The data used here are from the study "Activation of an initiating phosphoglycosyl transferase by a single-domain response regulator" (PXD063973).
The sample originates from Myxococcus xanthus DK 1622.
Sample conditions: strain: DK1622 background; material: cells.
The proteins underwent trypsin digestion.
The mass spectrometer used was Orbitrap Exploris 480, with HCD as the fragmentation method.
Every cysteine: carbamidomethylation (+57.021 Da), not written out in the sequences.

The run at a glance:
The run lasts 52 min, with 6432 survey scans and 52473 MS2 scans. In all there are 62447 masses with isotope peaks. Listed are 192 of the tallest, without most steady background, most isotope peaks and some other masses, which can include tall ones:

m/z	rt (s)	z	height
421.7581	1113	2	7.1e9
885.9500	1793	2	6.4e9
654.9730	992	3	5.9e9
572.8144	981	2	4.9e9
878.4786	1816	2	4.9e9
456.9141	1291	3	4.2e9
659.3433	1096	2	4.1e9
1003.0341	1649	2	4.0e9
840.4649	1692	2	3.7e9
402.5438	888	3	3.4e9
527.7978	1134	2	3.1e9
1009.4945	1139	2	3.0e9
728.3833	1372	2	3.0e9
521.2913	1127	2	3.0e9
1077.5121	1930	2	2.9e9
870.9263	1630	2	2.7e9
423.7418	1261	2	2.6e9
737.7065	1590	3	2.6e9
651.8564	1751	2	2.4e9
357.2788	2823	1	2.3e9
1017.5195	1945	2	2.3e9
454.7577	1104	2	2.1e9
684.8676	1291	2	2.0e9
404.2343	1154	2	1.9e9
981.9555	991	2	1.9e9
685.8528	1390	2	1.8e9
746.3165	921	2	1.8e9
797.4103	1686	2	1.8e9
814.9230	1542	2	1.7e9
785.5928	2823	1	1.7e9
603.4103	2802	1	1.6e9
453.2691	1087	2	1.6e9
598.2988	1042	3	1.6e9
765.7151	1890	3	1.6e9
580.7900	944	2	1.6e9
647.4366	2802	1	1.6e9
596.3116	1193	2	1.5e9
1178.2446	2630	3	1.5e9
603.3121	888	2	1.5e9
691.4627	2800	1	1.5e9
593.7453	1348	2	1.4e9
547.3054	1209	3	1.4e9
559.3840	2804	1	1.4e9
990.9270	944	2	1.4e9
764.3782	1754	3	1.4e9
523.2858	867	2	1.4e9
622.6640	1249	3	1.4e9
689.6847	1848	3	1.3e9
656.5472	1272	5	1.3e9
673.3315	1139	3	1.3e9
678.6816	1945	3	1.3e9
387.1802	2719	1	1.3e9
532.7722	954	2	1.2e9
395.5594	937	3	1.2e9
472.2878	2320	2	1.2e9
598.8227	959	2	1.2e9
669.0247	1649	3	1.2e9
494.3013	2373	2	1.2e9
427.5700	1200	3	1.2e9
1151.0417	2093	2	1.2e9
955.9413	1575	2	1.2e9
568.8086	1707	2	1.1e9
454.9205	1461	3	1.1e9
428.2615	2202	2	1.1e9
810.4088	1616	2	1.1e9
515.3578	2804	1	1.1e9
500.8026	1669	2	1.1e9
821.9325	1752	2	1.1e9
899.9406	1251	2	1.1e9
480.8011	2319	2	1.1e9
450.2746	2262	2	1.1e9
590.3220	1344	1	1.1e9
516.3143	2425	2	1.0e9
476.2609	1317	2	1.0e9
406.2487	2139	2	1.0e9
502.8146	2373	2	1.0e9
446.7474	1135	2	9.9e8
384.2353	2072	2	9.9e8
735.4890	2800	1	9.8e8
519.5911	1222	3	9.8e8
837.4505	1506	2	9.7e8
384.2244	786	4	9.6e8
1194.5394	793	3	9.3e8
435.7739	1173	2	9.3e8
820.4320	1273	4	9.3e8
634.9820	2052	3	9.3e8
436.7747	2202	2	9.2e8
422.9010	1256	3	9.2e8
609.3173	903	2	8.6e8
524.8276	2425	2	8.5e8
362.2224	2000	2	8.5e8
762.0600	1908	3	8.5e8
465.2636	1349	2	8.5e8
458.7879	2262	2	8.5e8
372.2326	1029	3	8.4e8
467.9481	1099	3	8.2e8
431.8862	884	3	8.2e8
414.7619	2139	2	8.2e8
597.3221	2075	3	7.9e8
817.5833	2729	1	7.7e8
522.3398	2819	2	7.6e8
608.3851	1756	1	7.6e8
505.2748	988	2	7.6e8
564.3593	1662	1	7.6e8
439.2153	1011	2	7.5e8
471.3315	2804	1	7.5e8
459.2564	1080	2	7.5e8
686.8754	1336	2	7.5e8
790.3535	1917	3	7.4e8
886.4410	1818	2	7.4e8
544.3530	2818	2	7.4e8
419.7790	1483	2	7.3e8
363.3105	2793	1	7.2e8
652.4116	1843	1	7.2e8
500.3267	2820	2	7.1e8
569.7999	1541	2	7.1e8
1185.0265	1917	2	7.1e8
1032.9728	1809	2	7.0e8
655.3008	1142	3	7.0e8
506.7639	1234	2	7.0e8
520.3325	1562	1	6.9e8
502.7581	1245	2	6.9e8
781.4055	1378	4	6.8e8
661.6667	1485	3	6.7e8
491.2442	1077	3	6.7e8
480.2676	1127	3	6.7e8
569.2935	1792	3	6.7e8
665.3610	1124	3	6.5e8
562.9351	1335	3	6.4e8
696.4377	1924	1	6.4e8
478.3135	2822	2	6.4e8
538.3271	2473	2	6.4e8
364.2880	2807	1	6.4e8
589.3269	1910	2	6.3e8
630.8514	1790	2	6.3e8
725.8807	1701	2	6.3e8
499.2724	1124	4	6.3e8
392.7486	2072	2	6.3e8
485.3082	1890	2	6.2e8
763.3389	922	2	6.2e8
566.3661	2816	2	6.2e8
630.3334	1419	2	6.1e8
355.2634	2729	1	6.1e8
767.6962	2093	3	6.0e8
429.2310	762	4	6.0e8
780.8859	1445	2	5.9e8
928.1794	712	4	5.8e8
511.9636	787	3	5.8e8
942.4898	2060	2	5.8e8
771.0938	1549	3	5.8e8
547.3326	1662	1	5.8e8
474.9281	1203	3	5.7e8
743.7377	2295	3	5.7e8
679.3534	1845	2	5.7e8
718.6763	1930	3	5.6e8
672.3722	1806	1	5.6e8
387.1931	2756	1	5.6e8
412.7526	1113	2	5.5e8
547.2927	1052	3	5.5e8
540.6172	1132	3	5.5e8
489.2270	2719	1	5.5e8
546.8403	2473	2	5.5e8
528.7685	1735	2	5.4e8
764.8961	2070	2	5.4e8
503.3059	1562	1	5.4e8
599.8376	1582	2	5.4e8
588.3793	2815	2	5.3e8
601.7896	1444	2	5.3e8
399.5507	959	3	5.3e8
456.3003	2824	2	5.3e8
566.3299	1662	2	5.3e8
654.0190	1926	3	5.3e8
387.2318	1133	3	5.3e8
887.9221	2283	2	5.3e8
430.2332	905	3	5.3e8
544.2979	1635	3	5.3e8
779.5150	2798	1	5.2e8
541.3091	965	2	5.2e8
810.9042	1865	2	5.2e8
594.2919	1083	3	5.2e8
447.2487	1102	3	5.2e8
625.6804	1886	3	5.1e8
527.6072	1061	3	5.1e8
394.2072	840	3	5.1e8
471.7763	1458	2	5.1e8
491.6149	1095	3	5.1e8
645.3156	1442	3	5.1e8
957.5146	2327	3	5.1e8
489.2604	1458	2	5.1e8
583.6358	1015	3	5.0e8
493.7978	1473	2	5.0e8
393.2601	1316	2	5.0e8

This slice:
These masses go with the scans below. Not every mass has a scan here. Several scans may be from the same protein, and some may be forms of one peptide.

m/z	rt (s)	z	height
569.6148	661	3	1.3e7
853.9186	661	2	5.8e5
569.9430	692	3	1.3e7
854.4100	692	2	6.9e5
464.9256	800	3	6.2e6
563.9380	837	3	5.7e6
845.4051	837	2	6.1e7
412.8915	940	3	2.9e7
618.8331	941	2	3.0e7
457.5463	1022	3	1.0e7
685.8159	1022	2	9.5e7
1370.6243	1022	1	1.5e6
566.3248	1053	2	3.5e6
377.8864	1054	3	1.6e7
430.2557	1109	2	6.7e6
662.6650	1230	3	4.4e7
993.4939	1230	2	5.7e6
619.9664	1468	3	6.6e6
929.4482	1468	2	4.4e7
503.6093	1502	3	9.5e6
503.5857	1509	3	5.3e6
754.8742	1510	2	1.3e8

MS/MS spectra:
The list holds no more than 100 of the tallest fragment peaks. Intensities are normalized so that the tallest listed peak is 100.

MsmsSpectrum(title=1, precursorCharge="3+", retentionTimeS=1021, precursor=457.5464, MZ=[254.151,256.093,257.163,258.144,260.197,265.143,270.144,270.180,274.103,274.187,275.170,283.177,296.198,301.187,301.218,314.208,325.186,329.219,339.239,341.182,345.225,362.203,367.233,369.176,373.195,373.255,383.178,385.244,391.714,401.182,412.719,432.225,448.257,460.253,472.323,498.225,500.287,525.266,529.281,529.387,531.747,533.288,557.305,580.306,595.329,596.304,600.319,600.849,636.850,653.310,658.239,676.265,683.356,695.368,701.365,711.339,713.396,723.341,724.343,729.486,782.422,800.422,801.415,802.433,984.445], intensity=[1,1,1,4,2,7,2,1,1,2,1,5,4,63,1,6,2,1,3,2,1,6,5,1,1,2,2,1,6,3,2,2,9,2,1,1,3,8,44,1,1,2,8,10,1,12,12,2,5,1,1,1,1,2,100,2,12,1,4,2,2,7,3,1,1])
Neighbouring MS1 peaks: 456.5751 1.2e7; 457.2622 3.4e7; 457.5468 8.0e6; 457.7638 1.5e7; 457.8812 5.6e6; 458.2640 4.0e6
Matches:
1) ADSIECVAYSQK [90%]
From: Protein ImpD (MXAN_4809, Q1D303)
Annotated peaks:
| m/z | ion |
|---|---|
| 275.170 | y2 |
| 362.203 | y3 |
| 525.266 | y4 |
| 596.304 | y5 |
| 695.368 | y6 |
| 984.445 | y8 |
| 274.103 | b3 |
| 676.265 | b6 |
| 257.163 | y2-H2O |
| 258.144 | y2-NH3 |
| 256.093 | b3-H2O |
| 369.176 | b4-H2O |

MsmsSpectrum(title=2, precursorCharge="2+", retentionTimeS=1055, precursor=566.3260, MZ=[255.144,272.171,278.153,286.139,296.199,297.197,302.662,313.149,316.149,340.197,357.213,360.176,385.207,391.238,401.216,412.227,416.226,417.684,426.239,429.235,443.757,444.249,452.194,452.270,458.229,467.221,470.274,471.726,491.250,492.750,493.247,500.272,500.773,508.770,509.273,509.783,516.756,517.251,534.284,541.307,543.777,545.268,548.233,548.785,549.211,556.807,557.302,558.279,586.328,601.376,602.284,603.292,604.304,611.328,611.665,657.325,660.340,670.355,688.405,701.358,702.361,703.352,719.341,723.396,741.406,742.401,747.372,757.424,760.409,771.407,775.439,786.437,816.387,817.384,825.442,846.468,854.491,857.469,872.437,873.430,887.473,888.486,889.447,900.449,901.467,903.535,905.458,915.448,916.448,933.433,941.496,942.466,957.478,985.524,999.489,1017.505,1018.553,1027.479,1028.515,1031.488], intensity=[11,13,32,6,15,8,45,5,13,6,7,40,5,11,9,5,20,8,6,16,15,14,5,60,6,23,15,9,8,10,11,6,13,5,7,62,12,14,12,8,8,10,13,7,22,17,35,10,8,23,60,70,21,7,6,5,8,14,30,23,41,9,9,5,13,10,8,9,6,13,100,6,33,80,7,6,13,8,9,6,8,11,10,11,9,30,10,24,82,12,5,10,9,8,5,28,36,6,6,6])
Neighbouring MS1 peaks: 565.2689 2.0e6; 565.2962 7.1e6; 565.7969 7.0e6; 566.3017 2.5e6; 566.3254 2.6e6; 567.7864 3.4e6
Matches:
1) IDKSSPLLMK [99%]
From: Protein ImpD (MXAN_4809, Q1D303)
Annotated peaks:
| m/z | ion |
|---|---|
| 278.153 | y2 |
| 391.238 | y3 |
| 601.376 | y5 |
| 688.405 | y6 |
| 775.439 | y7 |
| 903.535 | y8 |
| 452.270 | y8(2+) |
| 1018.553 | y9 |
| 509.783 | y9(2+) |
| 357.213 | b3 |
| 444.249 | b4 |
| 741.406 | b7 |
| 854.491 | b8 |
| 985.524 | b9 |
| 757.424 | y7-H2O |
| 443.757 | y8-NH3(2+) |
| 500.773 | y9-H2O(2+) |
| 426.239 | b4-H2O |
| 723.396 | b7-H2O |
| 385.207 | internal SSPL |
Likely interfering peptide: LTVDVGEGSPR, 2+, precursor 565.30. Ions: y2 272.171, y4 416.226, b4 429.235, y5 545.268, y7 701.358, y8 816.387, y9 915.448

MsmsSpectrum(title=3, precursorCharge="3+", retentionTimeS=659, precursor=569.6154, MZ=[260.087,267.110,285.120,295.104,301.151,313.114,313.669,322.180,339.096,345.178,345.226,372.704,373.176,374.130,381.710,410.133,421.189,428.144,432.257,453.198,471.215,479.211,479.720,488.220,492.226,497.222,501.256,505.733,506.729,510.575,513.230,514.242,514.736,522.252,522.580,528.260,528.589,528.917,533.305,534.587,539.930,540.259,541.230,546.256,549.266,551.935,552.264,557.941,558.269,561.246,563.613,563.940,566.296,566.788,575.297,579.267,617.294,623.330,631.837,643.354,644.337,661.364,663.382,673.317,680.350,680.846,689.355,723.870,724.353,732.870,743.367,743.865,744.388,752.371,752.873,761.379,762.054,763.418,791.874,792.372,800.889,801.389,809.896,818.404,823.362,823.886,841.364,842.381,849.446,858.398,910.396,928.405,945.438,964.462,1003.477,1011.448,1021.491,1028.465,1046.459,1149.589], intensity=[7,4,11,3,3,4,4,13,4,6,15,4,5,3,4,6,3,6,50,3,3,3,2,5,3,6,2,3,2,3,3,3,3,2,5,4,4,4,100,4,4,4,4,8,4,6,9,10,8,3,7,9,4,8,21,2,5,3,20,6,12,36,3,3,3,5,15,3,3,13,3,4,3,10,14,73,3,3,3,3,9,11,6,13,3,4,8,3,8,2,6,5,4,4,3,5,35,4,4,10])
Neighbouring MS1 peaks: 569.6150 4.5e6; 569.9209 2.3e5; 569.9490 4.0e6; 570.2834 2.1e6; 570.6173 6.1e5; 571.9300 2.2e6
Matches:
1) ANGSDIKGDSTQTSLGR [99%]
From: Protein ImpD (MXAN_4809, Q1D303)
Annotated peaks:
| m/z | ion |
|---|---|
| 345.226 | y3 |
| 432.257 | y4 |
| 533.305 | y5 |
| 661.364 | y6 |
| 381.710 | y7(2+) |
| 849.446 | y8 |
| 964.462 | y9 |
| 1021.491 | y10 |
| 1149.589 | y11 |
| 575.297 | y11(2+) |
| 631.837 | y12(2+) |
| 689.355 | y13(2+) |
| 732.870 | y14(2+) |
| 761.379 | y15(2+) |
| 818.404 | y16(2+) |
| 743.367 | b8 |
| 858.398 | b9 |
| 945.438 | b10 |
| 643.354 | y6-H2O |
| 644.337 | y6-NH3 |
| 322.180 | y6-H2O(2+) |
| 372.704 | y7-H2O(2+) |
| 1003.477 | y10-H2O |
| 566.296 | y11-H2O(2+) |
| 566.788 | y11-NH3(2+) |
| 623.330 | y12-NH3(2+) |
| 680.350 | y13-H2O(2+) |
| 680.846 | y13-NH3(2+) |
| 723.870 | y14-H2O(2+) |
| 724.353 | y14-NH3(2+) |
| 752.371 | y15-H2O(2+) |
| 752.873 | y15-NH3(2+) |
| 809.896 | y16-NH3(2+) |
| 313.114 | b4-NH3 |
| 428.144 | b5-NH3 |
| 541.230 | b6-NH3 |
| 841.364 | b9-NH3 |
| 421.189 | b9-NH3(2+) |
| 928.405 | b10-NH3 |
| 1028.465 | b11-H2O |
| 514.736 | b11-H2O(2+) |
| 563.613 | precursor-H2O(3+) |
| 563.940 | precursor-NH3(3+) |
| 260.087 | internal GSD |
| 301.151 | internal KGD |
| 374.130 | internal NGSD |

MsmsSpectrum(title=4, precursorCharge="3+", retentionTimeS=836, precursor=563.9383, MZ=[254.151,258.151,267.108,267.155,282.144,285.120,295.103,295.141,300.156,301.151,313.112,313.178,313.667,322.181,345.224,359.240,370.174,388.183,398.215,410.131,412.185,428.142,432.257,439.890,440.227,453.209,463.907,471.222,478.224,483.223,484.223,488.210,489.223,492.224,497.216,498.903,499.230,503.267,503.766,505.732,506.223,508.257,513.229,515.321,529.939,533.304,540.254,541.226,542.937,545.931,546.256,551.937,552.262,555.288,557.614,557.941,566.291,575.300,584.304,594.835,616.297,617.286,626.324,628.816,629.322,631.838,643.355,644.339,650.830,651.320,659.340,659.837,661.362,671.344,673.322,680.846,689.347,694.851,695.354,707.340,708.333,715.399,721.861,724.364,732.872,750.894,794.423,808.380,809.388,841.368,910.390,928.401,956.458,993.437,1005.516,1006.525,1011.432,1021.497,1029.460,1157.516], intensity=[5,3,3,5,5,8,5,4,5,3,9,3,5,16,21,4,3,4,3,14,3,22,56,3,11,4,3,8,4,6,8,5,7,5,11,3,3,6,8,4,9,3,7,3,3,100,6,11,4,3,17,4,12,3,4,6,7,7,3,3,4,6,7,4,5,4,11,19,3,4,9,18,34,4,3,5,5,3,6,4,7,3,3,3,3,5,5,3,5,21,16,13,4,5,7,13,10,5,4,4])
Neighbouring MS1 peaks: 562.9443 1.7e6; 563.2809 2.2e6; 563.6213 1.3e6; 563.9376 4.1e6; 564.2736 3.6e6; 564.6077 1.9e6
Relative to scan 3, this peptide measures about 17.03 Da lighter. Shared peaks include that scan's y4, y5, y6, y10, y11(2+), y12(2+), y13(2+) and y14(2+). Shifted by that mass: scan 3's b9 to 841.368, b10 to 928.401.
Matches:
1) AN(-17.03)GSDIKGDSTQTSLGR [70%]
2) another sequence or form [30%]
From: Protein ImpD (MXAN_4809, Q1D303), if the peptide is right
Annotated peaks:
| m/z | ion |
|---|---|
| 345.224 | y3 |
| 432.257 | y4 |
| 533.304 | y5 |
| 267.155 | y5(2+) |
| 661.362 | y6 |
| 1021.497 | y10 |
| 575.300 | y11(2+) |
| 631.838 | y12(2+) |
| 689.347 | y13(2+) |
| 732.872 | y14(2+) |
| 313.112 | b4 |
| 428.142 | b5 |
| 541.226 | b6 |
| 841.368 | b9 |
| 928.401 | b10 |
| 1157.516 | b12 |
| 258.151 | y5-H2O(2+) |
| 643.355 | y6-H2O |
| 644.339 | y6-NH3 |
| 322.181 | y6-H2O(2+) |
| 566.291 | y11-H2O(2+) |
| 295.103 | b4-H2O |
| 410.131 | b5-H2O |
| 708.333 | b8-H2O |
| 412.185 | b9-H2O(2+) |
| 910.390 | b10-H2O |
| 1011.432 | b11-H2O |
| 506.223 | b11-H2O(2+) |
| 285.120 | a4 |
| 513.229 | a6 |
| 557.941 | precursor-H2O(3+) |
| 301.151 | internal KGD |
| 388.183 | internal KGDS |

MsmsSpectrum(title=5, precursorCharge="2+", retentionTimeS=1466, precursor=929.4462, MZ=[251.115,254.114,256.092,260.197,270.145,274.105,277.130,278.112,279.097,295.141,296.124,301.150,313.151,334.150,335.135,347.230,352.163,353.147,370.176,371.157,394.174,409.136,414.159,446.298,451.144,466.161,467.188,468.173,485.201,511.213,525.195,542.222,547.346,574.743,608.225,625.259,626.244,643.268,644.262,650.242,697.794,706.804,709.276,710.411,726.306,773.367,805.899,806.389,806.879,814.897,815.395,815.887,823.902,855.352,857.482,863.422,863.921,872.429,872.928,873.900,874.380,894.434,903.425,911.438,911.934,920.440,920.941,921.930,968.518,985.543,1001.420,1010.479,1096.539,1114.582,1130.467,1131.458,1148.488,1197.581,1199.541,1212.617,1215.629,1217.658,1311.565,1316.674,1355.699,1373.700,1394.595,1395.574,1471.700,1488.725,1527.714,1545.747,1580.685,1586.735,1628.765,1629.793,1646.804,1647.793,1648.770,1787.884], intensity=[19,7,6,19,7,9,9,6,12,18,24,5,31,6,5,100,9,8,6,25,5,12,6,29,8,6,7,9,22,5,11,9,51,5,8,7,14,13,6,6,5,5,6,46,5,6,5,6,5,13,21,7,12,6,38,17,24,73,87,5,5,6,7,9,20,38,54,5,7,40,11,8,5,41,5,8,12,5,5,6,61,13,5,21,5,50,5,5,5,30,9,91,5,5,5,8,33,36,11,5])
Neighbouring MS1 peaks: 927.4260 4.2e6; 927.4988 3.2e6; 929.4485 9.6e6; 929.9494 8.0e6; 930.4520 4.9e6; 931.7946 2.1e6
Matches:
1) NPTGDGTTEQFYTVSIK [99%]
From: Protein ImpD (MXAN_4809, Q1D303)
Annotated peaks:
| m/z | ion |
|---|---|
| 260.197 | y2 |
| 347.230 | y3 |
| 446.298 | y4 |
| 547.346 | y5 |
| 710.411 | y6 |
| 857.482 | y7 |
| 985.543 | y8 |
| 1114.582 | y9 |
| 1215.629 | y10 |
| 1316.674 | y11 |
| 1373.700 | y12 |
| 1488.725 | y13 |
| 1545.747 | y14 |
| 1646.804 | y15 |
| 823.902 | y15(2+) |
| 872.429 | y16(2+) |
| 313.151 | b3 |
| 370.176 | b4 |
| 485.201 | b5 |
| 542.222 | b6 |
| 643.268 | b7 |
| 1001.420 | b10 |
| 1148.488 | b11 |
| 1311.565 | b12 |
| 968.518 | y8-NH3 |
| 1355.699 | y12-H2O |
| 1471.700 | y13-NH3 |
| 814.897 | y15-H2O(2+) |
| 815.395 | y15-NH3(2+) |
| 863.422 | y16-H2O(2+) |
| 863.921 | y16-NH3(2+) |
| 295.141 | b3-H2O |
| 296.124 | b3-NH3 |
| 352.163 | b4-H2O |
| 353.147 | b4-NH3 |
| 467.188 | b5-H2O |
| 468.173 | b5-NH3 |
| 525.195 | b6-NH3 |
| 625.259 | b7-H2O |
| 626.244 | b7-NH3 |
| 726.306 | b8-H2O |
| 855.352 | b9-H2O |
| 1131.458 | b11-NH3 |
| 1394.595 | b13-H2O |
| 1395.574 | b13-NH3 |
| 1580.685 | b15-H2O |
| 920.440 | precursor-H2O(2+) |
| 920.941 | precursor-NH3(2+) |
| 256.092 | internal TGD-H2O |
| 274.105 | internal TGD |
| 371.157 | internal PTGD |
| 872.928 | y16(2+) isotope |

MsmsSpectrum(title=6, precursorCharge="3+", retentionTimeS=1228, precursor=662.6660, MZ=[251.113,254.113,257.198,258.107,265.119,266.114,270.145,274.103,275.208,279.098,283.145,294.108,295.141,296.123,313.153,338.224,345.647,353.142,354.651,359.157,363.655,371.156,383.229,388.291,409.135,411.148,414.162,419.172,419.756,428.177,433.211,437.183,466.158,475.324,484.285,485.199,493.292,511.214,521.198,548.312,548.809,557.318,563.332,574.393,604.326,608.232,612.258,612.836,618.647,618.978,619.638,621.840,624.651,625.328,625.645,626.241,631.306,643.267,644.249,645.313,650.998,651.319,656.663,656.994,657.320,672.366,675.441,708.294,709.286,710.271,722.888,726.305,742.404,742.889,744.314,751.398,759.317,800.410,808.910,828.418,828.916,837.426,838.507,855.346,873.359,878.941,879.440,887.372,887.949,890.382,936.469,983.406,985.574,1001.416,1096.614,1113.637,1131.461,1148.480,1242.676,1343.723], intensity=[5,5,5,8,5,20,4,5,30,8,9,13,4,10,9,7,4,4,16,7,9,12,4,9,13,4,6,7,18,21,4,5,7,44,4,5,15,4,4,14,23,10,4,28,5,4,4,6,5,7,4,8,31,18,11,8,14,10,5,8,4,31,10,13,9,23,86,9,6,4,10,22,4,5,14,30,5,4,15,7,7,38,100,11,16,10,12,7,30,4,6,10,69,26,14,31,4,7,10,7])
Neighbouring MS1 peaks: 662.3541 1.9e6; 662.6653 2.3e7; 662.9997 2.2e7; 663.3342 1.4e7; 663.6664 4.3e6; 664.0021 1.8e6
Compared with scan 5, the neutral mass is about 128.10 Da heavier. Shared peaks include scan 5's b3, b5, b7, b10 and b11. Shifted by that mass: scan 5's y2 to 388.291 (y3 here), y3 to 475.324 (y4 here), y4 to 574.393 (y5 here), y5 to 675.441 (y6 here), y6 to 838.507 (y7 here).
Matches:
1) NPTGDGTTEQFYTVSIKK [99%]
From: Protein ImpD (MXAN_4809, Q1D303)
Annotated peaks:
| m/z | ion |
|---|---|
| 275.208 | y2 |
| 388.291 | y3 |
| 475.324 | y4 |
| 574.393 | y5 |
| 675.441 | y6 |
| 338.224 | y6(2+) |
| 838.507 | y7 |
| 419.756 | y7(2+) |
| 985.574 | y8 |
| 493.292 | y8(2+) |
| 1113.637 | y9 |
| 557.318 | y9(2+) |
| 1242.676 | y10 |
| 621.840 | y10(2+) |
| 1343.723 | y11 |
| 672.366 | y11(2+) |
| 722.888 | y12(2+) |
| 751.398 | y13(2+) |
| 808.910 | y14(2+) |
| 837.426 | y15(2+) |
| 887.949 | y16(2+) |
| 936.469 | y17(2+) |
| 624.651 | y17(3+) |
| 313.153 | b3 |
| 485.199 | b5 |
| 643.267 | b7 |
| 744.314 | b8 |
| 873.359 | b9 |
| 1001.416 | b10 |
| 1148.480 | b11 |
| 257.198 | y2-H2O |
| 484.285 | y8-H2O(2+) |
| 1096.614 | y9-NH3 |
| 548.312 | y9-H2O(2+) |
| 548.809 | y9-NH3(2+) |
| 612.836 | y10-H2O(2+) |
| 742.889 | y13-NH3(2+) |
| 828.418 | y15-H2O(2+) |
| 828.916 | y15-NH3(2+) |
| 878.941 | y16-H2O(2+) |
| 879.440 | y16-NH3(2+) |
| 295.141 | b3-H2O |
| 296.123 | b3-NH3 |
| 353.142 | b4-NH3 |
| 626.241 | b7-NH3 |
| 726.305 | b8-H2O |
| 855.346 | b9-H2O |
| 983.406 | b10-H2O |
| 1131.461 | b11-NH3 |
| 656.663 | precursor-H2O(3+) |
| 656.994 | precursor-NH3(3+) |
| 258.107 | internal EQ |
| 265.119 | internal YT |
| 274.103 | internal TGD |
| 359.157 | internal TEQ |
| 371.156 | internal PTGD |
| 428.177 | internal PTGDG |

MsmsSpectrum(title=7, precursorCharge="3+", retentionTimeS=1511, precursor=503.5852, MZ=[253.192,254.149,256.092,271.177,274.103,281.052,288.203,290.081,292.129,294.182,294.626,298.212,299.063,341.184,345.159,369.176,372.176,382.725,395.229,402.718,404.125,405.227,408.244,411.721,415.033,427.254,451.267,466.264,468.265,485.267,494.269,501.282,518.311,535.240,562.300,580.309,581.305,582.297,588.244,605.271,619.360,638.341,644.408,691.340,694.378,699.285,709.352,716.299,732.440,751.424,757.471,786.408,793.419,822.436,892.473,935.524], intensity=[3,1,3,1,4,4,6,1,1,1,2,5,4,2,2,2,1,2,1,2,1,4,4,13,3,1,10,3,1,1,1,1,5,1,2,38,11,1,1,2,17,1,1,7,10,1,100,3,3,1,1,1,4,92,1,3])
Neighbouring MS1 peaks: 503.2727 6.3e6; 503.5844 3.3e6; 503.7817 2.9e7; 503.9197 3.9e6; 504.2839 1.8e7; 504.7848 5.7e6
Matches:
1) ALCENQVIDATFK [90%]
From: Protein ImpD (MXAN_4809, Q1D303)
Annotated peaks:
| m/z | ion |
|---|---|
| 294.182 | y2 |
| 395.229 | y3 |
| 466.264 | y4 |
| 694.378 | y6 |
| 345.159 | b3 |
| 588.244 | b5 |
| 716.299 | b6 |
| 699.285 | b6-NH3 |

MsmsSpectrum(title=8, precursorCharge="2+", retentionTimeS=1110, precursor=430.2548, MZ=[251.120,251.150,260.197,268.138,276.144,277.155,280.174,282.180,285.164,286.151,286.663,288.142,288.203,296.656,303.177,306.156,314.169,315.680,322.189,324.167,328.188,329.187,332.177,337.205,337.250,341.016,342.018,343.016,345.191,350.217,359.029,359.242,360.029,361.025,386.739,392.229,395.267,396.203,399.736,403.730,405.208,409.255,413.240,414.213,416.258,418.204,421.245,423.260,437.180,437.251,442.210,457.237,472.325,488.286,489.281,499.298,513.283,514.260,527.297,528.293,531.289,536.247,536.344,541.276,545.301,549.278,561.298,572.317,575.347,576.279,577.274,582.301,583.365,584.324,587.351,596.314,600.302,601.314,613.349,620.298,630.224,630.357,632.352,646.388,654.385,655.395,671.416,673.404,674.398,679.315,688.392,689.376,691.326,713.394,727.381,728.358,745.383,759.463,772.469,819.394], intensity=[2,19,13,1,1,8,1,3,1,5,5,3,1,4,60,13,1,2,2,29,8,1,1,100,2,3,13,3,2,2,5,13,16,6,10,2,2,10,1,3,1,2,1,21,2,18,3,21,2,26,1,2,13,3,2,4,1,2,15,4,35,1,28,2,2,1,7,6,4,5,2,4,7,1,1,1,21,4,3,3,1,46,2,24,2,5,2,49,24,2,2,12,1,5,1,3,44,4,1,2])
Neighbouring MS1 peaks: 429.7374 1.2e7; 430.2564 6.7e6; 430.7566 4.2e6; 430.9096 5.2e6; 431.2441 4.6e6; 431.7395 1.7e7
Matches:
1) SVHLYLK [99%]
From: Protein ImpD (MXAN_4809, Q1D303)
Annotated peaks:
| m/z | ion |
|---|---|
| 260.197 | y2 |
| 423.260 | y3 |
| 536.344 | y4 |
| 673.404 | y5 |
| 337.205 | y5(2+) |
| 772.469 | y6 |
| 386.739 | y6(2+) |
| 324.167 | b3 |
| 437.251 | b4 |
| 713.394 | b6 |
| 306.156 | b3-H2O |
| 582.301 | b5-H2O |
| 409.255 | a4 |
| 350.217 | internal VHL |
| 414.213 | internal HLY |
| 513.283 | internal VHLY |
| 527.297 | internal HLYL |

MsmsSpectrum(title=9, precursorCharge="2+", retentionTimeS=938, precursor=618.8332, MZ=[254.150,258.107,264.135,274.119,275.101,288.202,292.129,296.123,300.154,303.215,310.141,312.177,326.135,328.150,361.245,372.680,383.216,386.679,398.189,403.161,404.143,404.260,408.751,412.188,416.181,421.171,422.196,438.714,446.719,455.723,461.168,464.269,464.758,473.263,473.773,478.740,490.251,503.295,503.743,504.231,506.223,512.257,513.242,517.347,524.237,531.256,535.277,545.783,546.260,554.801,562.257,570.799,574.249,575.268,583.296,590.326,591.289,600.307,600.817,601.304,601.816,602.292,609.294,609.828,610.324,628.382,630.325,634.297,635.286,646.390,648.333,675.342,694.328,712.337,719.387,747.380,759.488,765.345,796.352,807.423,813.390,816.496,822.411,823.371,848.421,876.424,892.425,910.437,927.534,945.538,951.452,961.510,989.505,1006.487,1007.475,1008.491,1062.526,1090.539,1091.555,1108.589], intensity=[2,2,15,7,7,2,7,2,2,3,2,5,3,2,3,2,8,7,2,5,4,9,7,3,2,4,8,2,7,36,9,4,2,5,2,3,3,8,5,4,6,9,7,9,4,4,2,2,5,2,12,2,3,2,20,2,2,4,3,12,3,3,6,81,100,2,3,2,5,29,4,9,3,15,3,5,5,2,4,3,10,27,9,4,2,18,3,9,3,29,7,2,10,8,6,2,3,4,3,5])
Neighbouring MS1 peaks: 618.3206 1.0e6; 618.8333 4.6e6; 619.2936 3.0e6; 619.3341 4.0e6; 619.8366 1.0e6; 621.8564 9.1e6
Matches:
1) QYEGIEITKR [99%]
From: Protein ImpD (MXAN_4809, Q1D303)
Annotated peaks:
| m/z | ion |
|---|---|
| 303.215 | y2 |
| 404.260 | y3 |
| 517.347 | y4 |
| 646.390 | y5 |
| 816.496 | y7 |
| 408.751 | y7(2+) |
| 945.538 | y8 |
| 1108.589 | y9 |
| 554.801 | y9(2+) |
| 292.129 | b2 |
| 421.171 | b3 |
| 628.382 | y5-H2O |
| 927.534 | y8-H2O |
| 464.269 | y8-H2O(2+) |
| 464.758 | y8-NH3(2+) |
| 274.119 | b2-H2O |
| 275.101 | b2-NH3 |
| 403.161 | b3-H2O |
| 404.143 | b3-NH3 |
| 461.168 | b4-NH3 |
| 574.249 | b5-NH3 |
| 264.135 | a2 |
| 609.828 | precursor-H2O(2+) |
| 610.324 | precursor-NH3(2+) |
| 300.154 | internal EGI |
Likely interfering peptide: ASQEFLGQSDR, 2+, precursor 619.29. Ions: b4 416.181, y5 562.257, y6 675.342, y7 822.411, y8 951.452

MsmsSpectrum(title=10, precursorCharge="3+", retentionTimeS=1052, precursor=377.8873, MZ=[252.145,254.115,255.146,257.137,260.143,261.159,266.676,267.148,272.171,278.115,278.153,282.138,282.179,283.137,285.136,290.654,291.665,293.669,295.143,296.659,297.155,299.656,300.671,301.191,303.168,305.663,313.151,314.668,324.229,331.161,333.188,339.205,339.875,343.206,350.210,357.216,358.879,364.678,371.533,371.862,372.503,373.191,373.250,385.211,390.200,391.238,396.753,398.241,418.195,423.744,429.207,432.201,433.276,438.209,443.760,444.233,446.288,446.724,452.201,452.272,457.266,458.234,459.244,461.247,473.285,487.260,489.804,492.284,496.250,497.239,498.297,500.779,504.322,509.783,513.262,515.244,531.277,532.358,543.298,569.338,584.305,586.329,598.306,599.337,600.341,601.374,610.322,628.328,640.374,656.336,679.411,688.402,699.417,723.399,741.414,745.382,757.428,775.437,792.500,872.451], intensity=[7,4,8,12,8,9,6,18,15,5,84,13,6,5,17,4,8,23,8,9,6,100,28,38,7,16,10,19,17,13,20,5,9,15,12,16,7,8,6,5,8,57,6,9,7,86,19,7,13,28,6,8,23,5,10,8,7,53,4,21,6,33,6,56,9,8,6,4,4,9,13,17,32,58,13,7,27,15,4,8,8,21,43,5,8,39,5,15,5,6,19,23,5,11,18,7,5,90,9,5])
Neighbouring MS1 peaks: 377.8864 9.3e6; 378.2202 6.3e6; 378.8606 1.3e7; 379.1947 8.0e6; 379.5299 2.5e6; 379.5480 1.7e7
The same neutral mass as scan 2, in a different charge state and at about the same time. The peaks in common include scan 2's b7, y2, y3, y5, y6, y7, y8(2+) and y9(2+).
Matches:
1) IDKSSPLLMK [99%]
From: Protein ImpD (MXAN_4809, Q1D303)
Annotated peaks:
| m/z | ion |
|---|---|
| 278.153 | y2 |
| 391.238 | y3 |
| 504.322 | y4 |
| 601.374 | y5 |
| 301.191 | y5(2+) |
| 688.402 | y6 |
| 775.437 | y7 |
| 452.272 | y8(2+) |
| 509.783 | y9(2+) |
| 357.216 | b3 |
| 531.277 | b5 |
| 628.328 | b6 |
| 314.668 | b6(2+) |
| 741.414 | b7 |
| 260.143 | y2-H2O |
| 757.428 | y7-H2O |
| 443.760 | y8-NH3(2+) |
| 500.779 | y9-H2O(2+) |
| 339.205 | b3-H2O |
| 513.262 | b5-H2O |
| 257.137 | b5-H2O(2+) |
| 610.322 | b6-H2O |
| 305.663 | b6-H2O(2+) |
| 723.399 | b7-H2O |
| 303.168 | internal KSS |
| 313.151 | internal DKS-H2O |
| 324.229 | internal PLL |
| 331.161 | internal DKS |
| 385.211 | internal SSPL |
| 418.195 | internal DKSS |
Likely interfering peptide: EIFFHQSAR, 3+, precursor 378.86. Ions: y3 333.188, b3 390.200, y4 461.247, y5 598.306

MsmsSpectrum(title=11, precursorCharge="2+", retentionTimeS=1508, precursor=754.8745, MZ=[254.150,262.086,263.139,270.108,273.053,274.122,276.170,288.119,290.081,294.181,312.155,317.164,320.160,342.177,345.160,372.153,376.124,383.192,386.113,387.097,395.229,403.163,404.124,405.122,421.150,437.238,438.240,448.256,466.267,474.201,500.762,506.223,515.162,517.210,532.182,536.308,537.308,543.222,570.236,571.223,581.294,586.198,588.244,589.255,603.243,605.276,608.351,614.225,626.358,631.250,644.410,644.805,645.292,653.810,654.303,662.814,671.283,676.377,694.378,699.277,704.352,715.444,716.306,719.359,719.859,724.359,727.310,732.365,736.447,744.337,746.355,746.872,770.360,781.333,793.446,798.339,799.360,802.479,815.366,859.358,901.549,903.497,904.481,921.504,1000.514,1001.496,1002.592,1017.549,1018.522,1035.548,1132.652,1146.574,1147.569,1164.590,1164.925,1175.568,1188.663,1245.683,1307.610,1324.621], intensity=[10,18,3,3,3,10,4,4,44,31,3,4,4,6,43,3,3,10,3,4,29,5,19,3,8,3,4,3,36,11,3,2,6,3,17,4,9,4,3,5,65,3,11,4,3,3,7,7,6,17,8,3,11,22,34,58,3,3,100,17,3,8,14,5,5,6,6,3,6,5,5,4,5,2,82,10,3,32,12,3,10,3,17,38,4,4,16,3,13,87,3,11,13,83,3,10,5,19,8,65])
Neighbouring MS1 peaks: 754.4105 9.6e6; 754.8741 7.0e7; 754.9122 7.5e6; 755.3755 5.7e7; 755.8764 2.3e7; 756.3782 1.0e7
The same neutral mass as scan 7, in a different charge state and at about the same time. Shared peaks include that scan's b3, b5, b6, y2, y3, y4 and y6.
Matches:
1) ALCENQVIDATFK [99%]
From: Protein ImpD (MXAN_4809, Q1D303)
Annotated peaks:
| m/z | ion |
|---|---|
| 294.181 | y2 |
| 395.229 | y3 |
| 466.267 | y4 |
| 581.294 | y5 |
| 694.378 | y6 |
| 793.446 | y7 |
| 921.504 | y8 |
| 1035.548 | y9 |
| 1164.590 | y10 |
| 1324.621 | y11 |
| 662.814 | y11(2+) |
| 719.359 | y12(2+) |
| 345.160 | b3 |
| 474.201 | b4 |
| 588.244 | b5 |
| 716.306 | b6 |
| 815.366 | b7 |
| 276.170 | y2-H2O |
| 448.256 | y4-H2O |
| 903.497 | y8-H2O |
| 904.481 | y8-NH3 |
| 1018.522 | y9-NH3 |
| 1146.574 | y10-H2O |
| 1147.569 | y10-NH3 |
| 653.810 | y11-H2O(2+) |
| 654.303 | y11-NH3(2+) |
| 570.236 | b5-H2O |
| 571.223 | b5-NH3 |
| 699.277 | b6-NH3 |
| 798.339 | b7-NH3 |
| 317.164 | a3 |
| 746.355 | precursor-NH3(2+) |
| 262.086 | internal CE-CO |
| 270.108 | internal DAT-H2O |
| 274.122 | internal LC |
| 288.119 | internal DAT |
| 290.081 | internal CE |
| 342.177 | internal NQV |
| 372.153 | internal ENQ |
| 386.113 | internal CEN-H2O |
| 403.163 | internal LCE |
| 404.124 | internal CEN |
| 517.210 | internal LCEN |
| 532.182 | internal CENQ |
| 719.859 | y12(2+) isotope |
Likely interfering peptide: VYGGETVSAGSILVR, 2+, precursor 754.41. Ions: b2 263.139, b3 320.160, b5 506.223, y6 644.410, y7 715.444, y8 802.479, y9 901.549, y10 1002.592, y12 1188.663, y13 1245.683

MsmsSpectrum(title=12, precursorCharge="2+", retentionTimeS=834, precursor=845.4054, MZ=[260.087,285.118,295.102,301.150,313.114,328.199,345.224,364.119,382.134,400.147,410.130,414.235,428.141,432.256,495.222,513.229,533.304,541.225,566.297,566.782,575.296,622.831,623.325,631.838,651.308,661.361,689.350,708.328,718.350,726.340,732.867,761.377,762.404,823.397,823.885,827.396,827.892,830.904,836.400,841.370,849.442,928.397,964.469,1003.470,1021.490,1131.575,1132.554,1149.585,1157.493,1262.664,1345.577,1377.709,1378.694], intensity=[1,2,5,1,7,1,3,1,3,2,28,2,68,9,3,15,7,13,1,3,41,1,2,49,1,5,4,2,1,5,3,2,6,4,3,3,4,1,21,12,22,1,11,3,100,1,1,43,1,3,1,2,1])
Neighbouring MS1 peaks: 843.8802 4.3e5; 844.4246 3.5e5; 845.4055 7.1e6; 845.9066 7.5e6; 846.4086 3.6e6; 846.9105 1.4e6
Against scan 3, the neutral mass is about 17.03 Da lighter. Recurring here: scan 3's y9, y10, y11, y11(2+), y12(2+), y13(2+), y14(2+) and y15(2+). Moved by the same mass: scan 3's b8 to 726.340, b9 to 841.370, b10 to 928.397.
Matches:
1) AN(-17.03)GSDIKGDSTQTSLGR [75%]
2) another sequence or form [25%]
From: Protein ImpD (MXAN_4809, Q1D303), if the peptide is right
Annotated peaks:
| m/z | ion |
|---|---|
| 345.224 | y3 |
| 432.256 | y4 |
| 533.304 | y5 |
| 661.361 | y6 |
| 762.404 | y7 |
| 849.442 | y8 |
| 964.469 | y9 |
| 1021.490 | y10 |
| 1149.585 | y11 |
| 575.296 | y11(2+) |
| 1262.664 | y12 |
| 631.838 | y12(2+) |
| 689.350 | y13(2+) |
| 732.867 | y14(2+) |
| 761.377 | y15(2+) |
| 313.114 | b4 |
| 428.141 | b5 |
| 541.225 | b6 |
| 726.340 | b8 |
| 841.370 | b9 |
| 928.397 | b10 |
| 1345.577 | b14 |
| 328.199 | y3-NH3 |
| 1003.470 | y10-H2O |
| 1131.575 | y11-H2O |
| 1132.554 | y11-NH3 |
| 566.782 | y11-NH3(2+) |
| 622.831 | y12-H2O(2+) |
| 623.325 | y12-NH3(2+) |
| 295.102 | b4-H2O |
| 410.130 | b5-H2O |
| 651.308 | b7-H2O |
| 708.328 | b8-H2O |
| 285.118 | a4 |
| 400.147 | a5 |
| 513.229 | a6 |
| 836.400 | precursor-H2O(2+) |
| 260.087 | internal GSD |
| 301.150 | internal KGD |
| 414.235 | internal DIKG |

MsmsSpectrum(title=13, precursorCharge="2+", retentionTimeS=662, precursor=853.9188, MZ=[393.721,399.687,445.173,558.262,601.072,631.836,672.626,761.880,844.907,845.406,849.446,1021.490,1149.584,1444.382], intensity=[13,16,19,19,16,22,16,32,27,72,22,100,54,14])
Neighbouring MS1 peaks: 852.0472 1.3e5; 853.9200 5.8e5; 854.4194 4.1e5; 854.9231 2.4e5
Same neutral mass as scan 3, at another charge and at about the same time. Recurring here: scan 3's y8, y10, y11 and y12(2+).
Matches:
1) ANGSDIKGDSTQTSLGR [90%]
From: Protein ImpD (MXAN_4809, Q1D303)
Annotated peaks:
| m/z | ion |
|---|---|
| 849.446 | y8 |
| 1021.490 | y10 |
| 1149.584 | y11 |
| 631.836 | y12(2+) |
| 445.173 | b5 |
| 558.262 | b6 |
| 844.907 | precursor-H2O(2+) |
| 845.406 | precursor-NH3(2+) |

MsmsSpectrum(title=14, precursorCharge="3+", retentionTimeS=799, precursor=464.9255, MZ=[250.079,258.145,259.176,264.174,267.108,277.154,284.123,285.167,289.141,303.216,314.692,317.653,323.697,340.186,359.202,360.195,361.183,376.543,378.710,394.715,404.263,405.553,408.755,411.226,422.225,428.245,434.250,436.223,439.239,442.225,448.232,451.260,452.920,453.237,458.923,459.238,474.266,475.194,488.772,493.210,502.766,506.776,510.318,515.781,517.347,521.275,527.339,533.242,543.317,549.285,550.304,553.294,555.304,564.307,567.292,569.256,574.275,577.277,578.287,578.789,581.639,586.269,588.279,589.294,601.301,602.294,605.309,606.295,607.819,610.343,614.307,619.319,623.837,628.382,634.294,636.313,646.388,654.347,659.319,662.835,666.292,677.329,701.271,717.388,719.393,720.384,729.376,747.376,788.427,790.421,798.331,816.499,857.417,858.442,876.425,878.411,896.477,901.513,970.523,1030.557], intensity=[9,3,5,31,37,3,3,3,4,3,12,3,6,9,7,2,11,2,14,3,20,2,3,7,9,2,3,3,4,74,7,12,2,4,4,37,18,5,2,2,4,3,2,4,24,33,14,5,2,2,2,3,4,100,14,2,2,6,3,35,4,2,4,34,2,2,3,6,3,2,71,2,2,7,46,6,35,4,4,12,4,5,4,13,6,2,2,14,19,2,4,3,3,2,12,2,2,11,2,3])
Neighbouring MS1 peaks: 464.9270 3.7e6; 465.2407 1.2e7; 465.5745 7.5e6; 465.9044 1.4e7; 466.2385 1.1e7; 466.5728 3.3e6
Relative to scan 9, this peptide measures about 156.10 Da heavier. Shared peaks include that scan's y2, y3, y4, y5, y7 and y7(2+). Shifted by that mass: that scan's b2 to 448.232 (b3 here), b3 to 577.277 (b4 here).
Matches:
1) RQYEGIEITKR [99%]
From: Protein ImpD (MXAN_4809, Q1D303)
Annotated peaks:
| m/z | ion |
|---|---|
| 303.216 | y2 |
| 404.263 | y3 |
| 517.347 | y4 |
| 259.176 | y4(2+) |
| 646.388 | y5 |
| 323.697 | y5(2+) |
| 816.499 | y7 |
| 408.755 | y7(2+) |
| 285.167 | b2 |
| 448.232 | b3 |
| 577.277 | b4 |
| 289.141 | b4(2+) |
| 634.294 | b5 |
| 317.653 | b5(2+) |
| 747.376 | b6 |
| 876.425 | b7 |
| 628.382 | y5-H2O |
| 314.692 | y5-H2O(2+) |
| 729.376 | b6-H2O |
| 458.923 | precursor-H2O(3+) |
Likely interfering peptide: EHPEIAKDIEGR, 3+, precursor 465.24. Ions: b2 267.108, y3 361.183, y4 474.266, y5 589.294, b6 677.329, y6 717.388, y7 788.427, y8 901.513, y9 1030.557

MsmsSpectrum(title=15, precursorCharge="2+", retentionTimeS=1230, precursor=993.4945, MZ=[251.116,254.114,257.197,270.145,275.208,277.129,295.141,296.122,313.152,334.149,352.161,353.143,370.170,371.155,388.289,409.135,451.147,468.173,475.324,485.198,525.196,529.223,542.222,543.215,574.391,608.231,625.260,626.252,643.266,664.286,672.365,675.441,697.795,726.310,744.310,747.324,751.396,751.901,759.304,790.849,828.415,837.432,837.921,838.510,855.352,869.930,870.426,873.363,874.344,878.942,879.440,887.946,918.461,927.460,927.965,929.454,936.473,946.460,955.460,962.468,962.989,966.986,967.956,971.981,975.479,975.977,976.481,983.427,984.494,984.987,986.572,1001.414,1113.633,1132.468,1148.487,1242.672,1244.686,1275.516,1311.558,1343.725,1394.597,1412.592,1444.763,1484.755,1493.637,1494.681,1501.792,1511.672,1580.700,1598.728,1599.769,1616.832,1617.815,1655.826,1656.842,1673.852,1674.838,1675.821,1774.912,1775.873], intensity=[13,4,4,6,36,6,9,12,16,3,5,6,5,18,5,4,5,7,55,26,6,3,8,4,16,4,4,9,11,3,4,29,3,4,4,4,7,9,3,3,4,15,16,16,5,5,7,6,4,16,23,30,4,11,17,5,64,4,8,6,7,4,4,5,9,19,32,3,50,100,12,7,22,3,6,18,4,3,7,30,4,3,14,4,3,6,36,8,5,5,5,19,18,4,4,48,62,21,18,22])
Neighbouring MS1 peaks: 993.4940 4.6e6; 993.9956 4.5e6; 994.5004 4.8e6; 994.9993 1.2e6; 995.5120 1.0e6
Same neutral mass as scan 6, in a different charge state and at about the same time. The peaks in common include that scan's y9, y10, y11, y11(2+), y13(2+), y15(2+), y16(2+) and y17(2+).
Matches:
1) NPTGDGTTEQFYTVSIKK [99%]
From: Protein ImpD (MXAN_4809, Q1D303)
Annotated peaks:
| m/z | ion |
|---|---|
| 275.208 | y2 |
| 388.289 | y3 |
| 475.324 | y4 |
| 574.391 | y5 |
| 675.441 | y6 |
| 838.510 | y7 |
| 1113.633 | y9 |
| 1242.672 | y10 |
| 1343.725 | y11 |
| 672.365 | y11(2+) |
| 1444.763 | y12 |
| 1501.792 | y13 |
| 751.396 | y13(2+) |
| 1616.832 | y14 |
| 1673.852 | y15 |
| 837.432 | y15(2+) |
| 1774.912 | y16 |
| 887.946 | y16(2+) |
| 936.473 | y17(2+) |
| 313.152 | b3 |
| 370.170 | b4 |
| 485.198 | b5 |
| 542.222 | b6 |
| 643.266 | b7 |
| 744.310 | b8 |
| 873.363 | b9 |
| 1001.414 | b10 |
| 1148.487 | b11 |
| 1311.558 | b12 |
| 1412.592 | b13 |
| 1511.672 | b14 |
| 1598.728 | b15 |
| 257.197 | y2-H2O |
| 1484.755 | y13-NH3 |
| 1599.769 | y14-NH3 |
| 1655.826 | y15-H2O |
| 1656.842 | y15-NH3 |
| 828.415 | y15-H2O(2+) |
| 878.942 | y16-H2O(2+) |
| 879.440 | y16-NH3(2+) |
| 927.460 | y17-H2O(2+) |
| 927.965 | y17-NH3(2+) |
| 295.141 | b3-H2O |
| 296.122 | b3-NH3 |
| 352.161 | b4-H2O |
| 353.143 | b4-NH3 |
| 468.173 | b5-NH3 |
| 525.196 | b6-NH3 |
| 625.260 | b7-H2O |
| 626.252 | b7-NH3 |
| 726.310 | b8-H2O |
| 855.352 | b9-H2O |
| 1394.597 | b13-H2O |
| 1493.637 | b14-H2O |
| 1580.700 | b15-H2O |
| 984.494 | precursor-H2O(2+) |
| 984.987 | precursor-NH3(2+) |
| 371.155 | internal PTGD |
| 529.223 | internal PTGDGT |
| 751.901 | y13(2+) isotope |

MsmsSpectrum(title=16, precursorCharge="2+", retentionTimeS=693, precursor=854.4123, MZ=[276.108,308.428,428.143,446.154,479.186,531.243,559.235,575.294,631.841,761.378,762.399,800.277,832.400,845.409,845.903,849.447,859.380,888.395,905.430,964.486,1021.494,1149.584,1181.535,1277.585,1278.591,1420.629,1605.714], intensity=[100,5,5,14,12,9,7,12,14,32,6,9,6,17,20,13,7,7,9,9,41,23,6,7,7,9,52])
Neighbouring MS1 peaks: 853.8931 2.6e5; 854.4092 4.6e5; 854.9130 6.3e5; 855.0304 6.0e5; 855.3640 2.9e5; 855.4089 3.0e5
Relative to scan 3, the neutral mass is about 0.99 Da heavier. The peaks in common include that scan's y8, y10, y11, y11(2+), y12(2+) and y15(2+). Moved by the same mass: that scan's b9 to 859.380.
Matches:
1) AN(+0.98)GSDIKGDSTQTSLGR [90%]
From: Protein ImpD (MXAN_4809, Q1D303)
Annotated peaks:
| m/z | ion |
|---|---|
| 762.399 | y7 |
| 849.447 | y8 |
| 964.486 | y9 |
| 1021.494 | y10 |
| 1149.584 | y11 |
| 575.294 | y11(2+) |
| 631.841 | y12(2+) |
| 761.378 | y15(2+) |
| 446.154 | b5 |
| 559.235 | b6 |
| 859.380 | b9 |
| 428.143 | b5-H2O |
| 531.243 | a6 |
| 845.409 | precursor-H2O(2+) |
| 845.903 | precursor-NH3(2+) |

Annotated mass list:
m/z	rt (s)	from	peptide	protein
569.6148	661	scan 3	ANGSDIKGDSTQTSLGR	Protein ImpD (Q1D303)
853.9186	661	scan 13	ANGSDIKGDSTQTSLGR	Protein ImpD (Q1D303)
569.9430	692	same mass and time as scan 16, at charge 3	AN(+0.98)GSDIKGDSTQTSLGR	Protein ImpD (Q1D303)
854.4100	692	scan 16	AN(+0.98)GSDIKGDSTQTSLGR	Protein ImpD (Q1D303)
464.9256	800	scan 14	RQYEGIEITKR	Protein ImpD (Q1D303)
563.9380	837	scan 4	AN(-17.03)GSDIKGDSTQTSLGR (uncertain)	Protein ImpD (Q1D303), if the peptide is right
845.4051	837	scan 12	AN(-17.03)GSDIKGDSTQTSLGR (uncertain)	Protein ImpD (Q1D303), if the peptide is right
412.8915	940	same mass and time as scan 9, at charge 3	QYEGIEITKR	Protein ImpD (Q1D303)
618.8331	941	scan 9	QYEGIEITKR	Protein ImpD (Q1D303)
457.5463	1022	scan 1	ADSIECVAYSQK	Protein ImpD (Q1D303)
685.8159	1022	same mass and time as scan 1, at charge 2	ADSIECVAYSQK	Protein ImpD (Q1D303)
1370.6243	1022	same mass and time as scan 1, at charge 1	ADSIECVAYSQK	Protein ImpD (Q1D303)
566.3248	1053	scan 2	IDKSSPLLMK	Protein ImpD (Q1D303)
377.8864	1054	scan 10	IDKSSPLLMK	Protein ImpD (Q1D303)
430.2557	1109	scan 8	SVHLYLK	Protein ImpD (Q1D303)
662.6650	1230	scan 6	NPTGDGTTEQFYTVSIKK	Protein ImpD (Q1D303)
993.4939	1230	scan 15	NPTGDGTTEQFYTVSIKK	Protein ImpD (Q1D303)
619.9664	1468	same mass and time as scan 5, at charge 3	NPTGDGTTEQFYTVSIK	Protein ImpD (Q1D303)
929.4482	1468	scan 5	NPTGDGTTEQFYTVSIK	Protein ImpD (Q1D303)
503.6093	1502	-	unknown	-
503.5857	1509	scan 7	ALCENQVIDATFK	Protein ImpD (Q1D303)
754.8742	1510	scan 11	ALCENQVIDATFK	Protein ImpD (Q1D303)

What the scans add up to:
- Scans 1, 2, 3, 5, 6, 7, 8, 9, 10, 11, 13, 14, 15 and 16: 9 peptides of Protein ImpD (MXAN_4809, Q1D303). These scans cover residues 4-39, 55-88 and 93-110 of its 163 residues. Scans 4 and 12 may belong here too.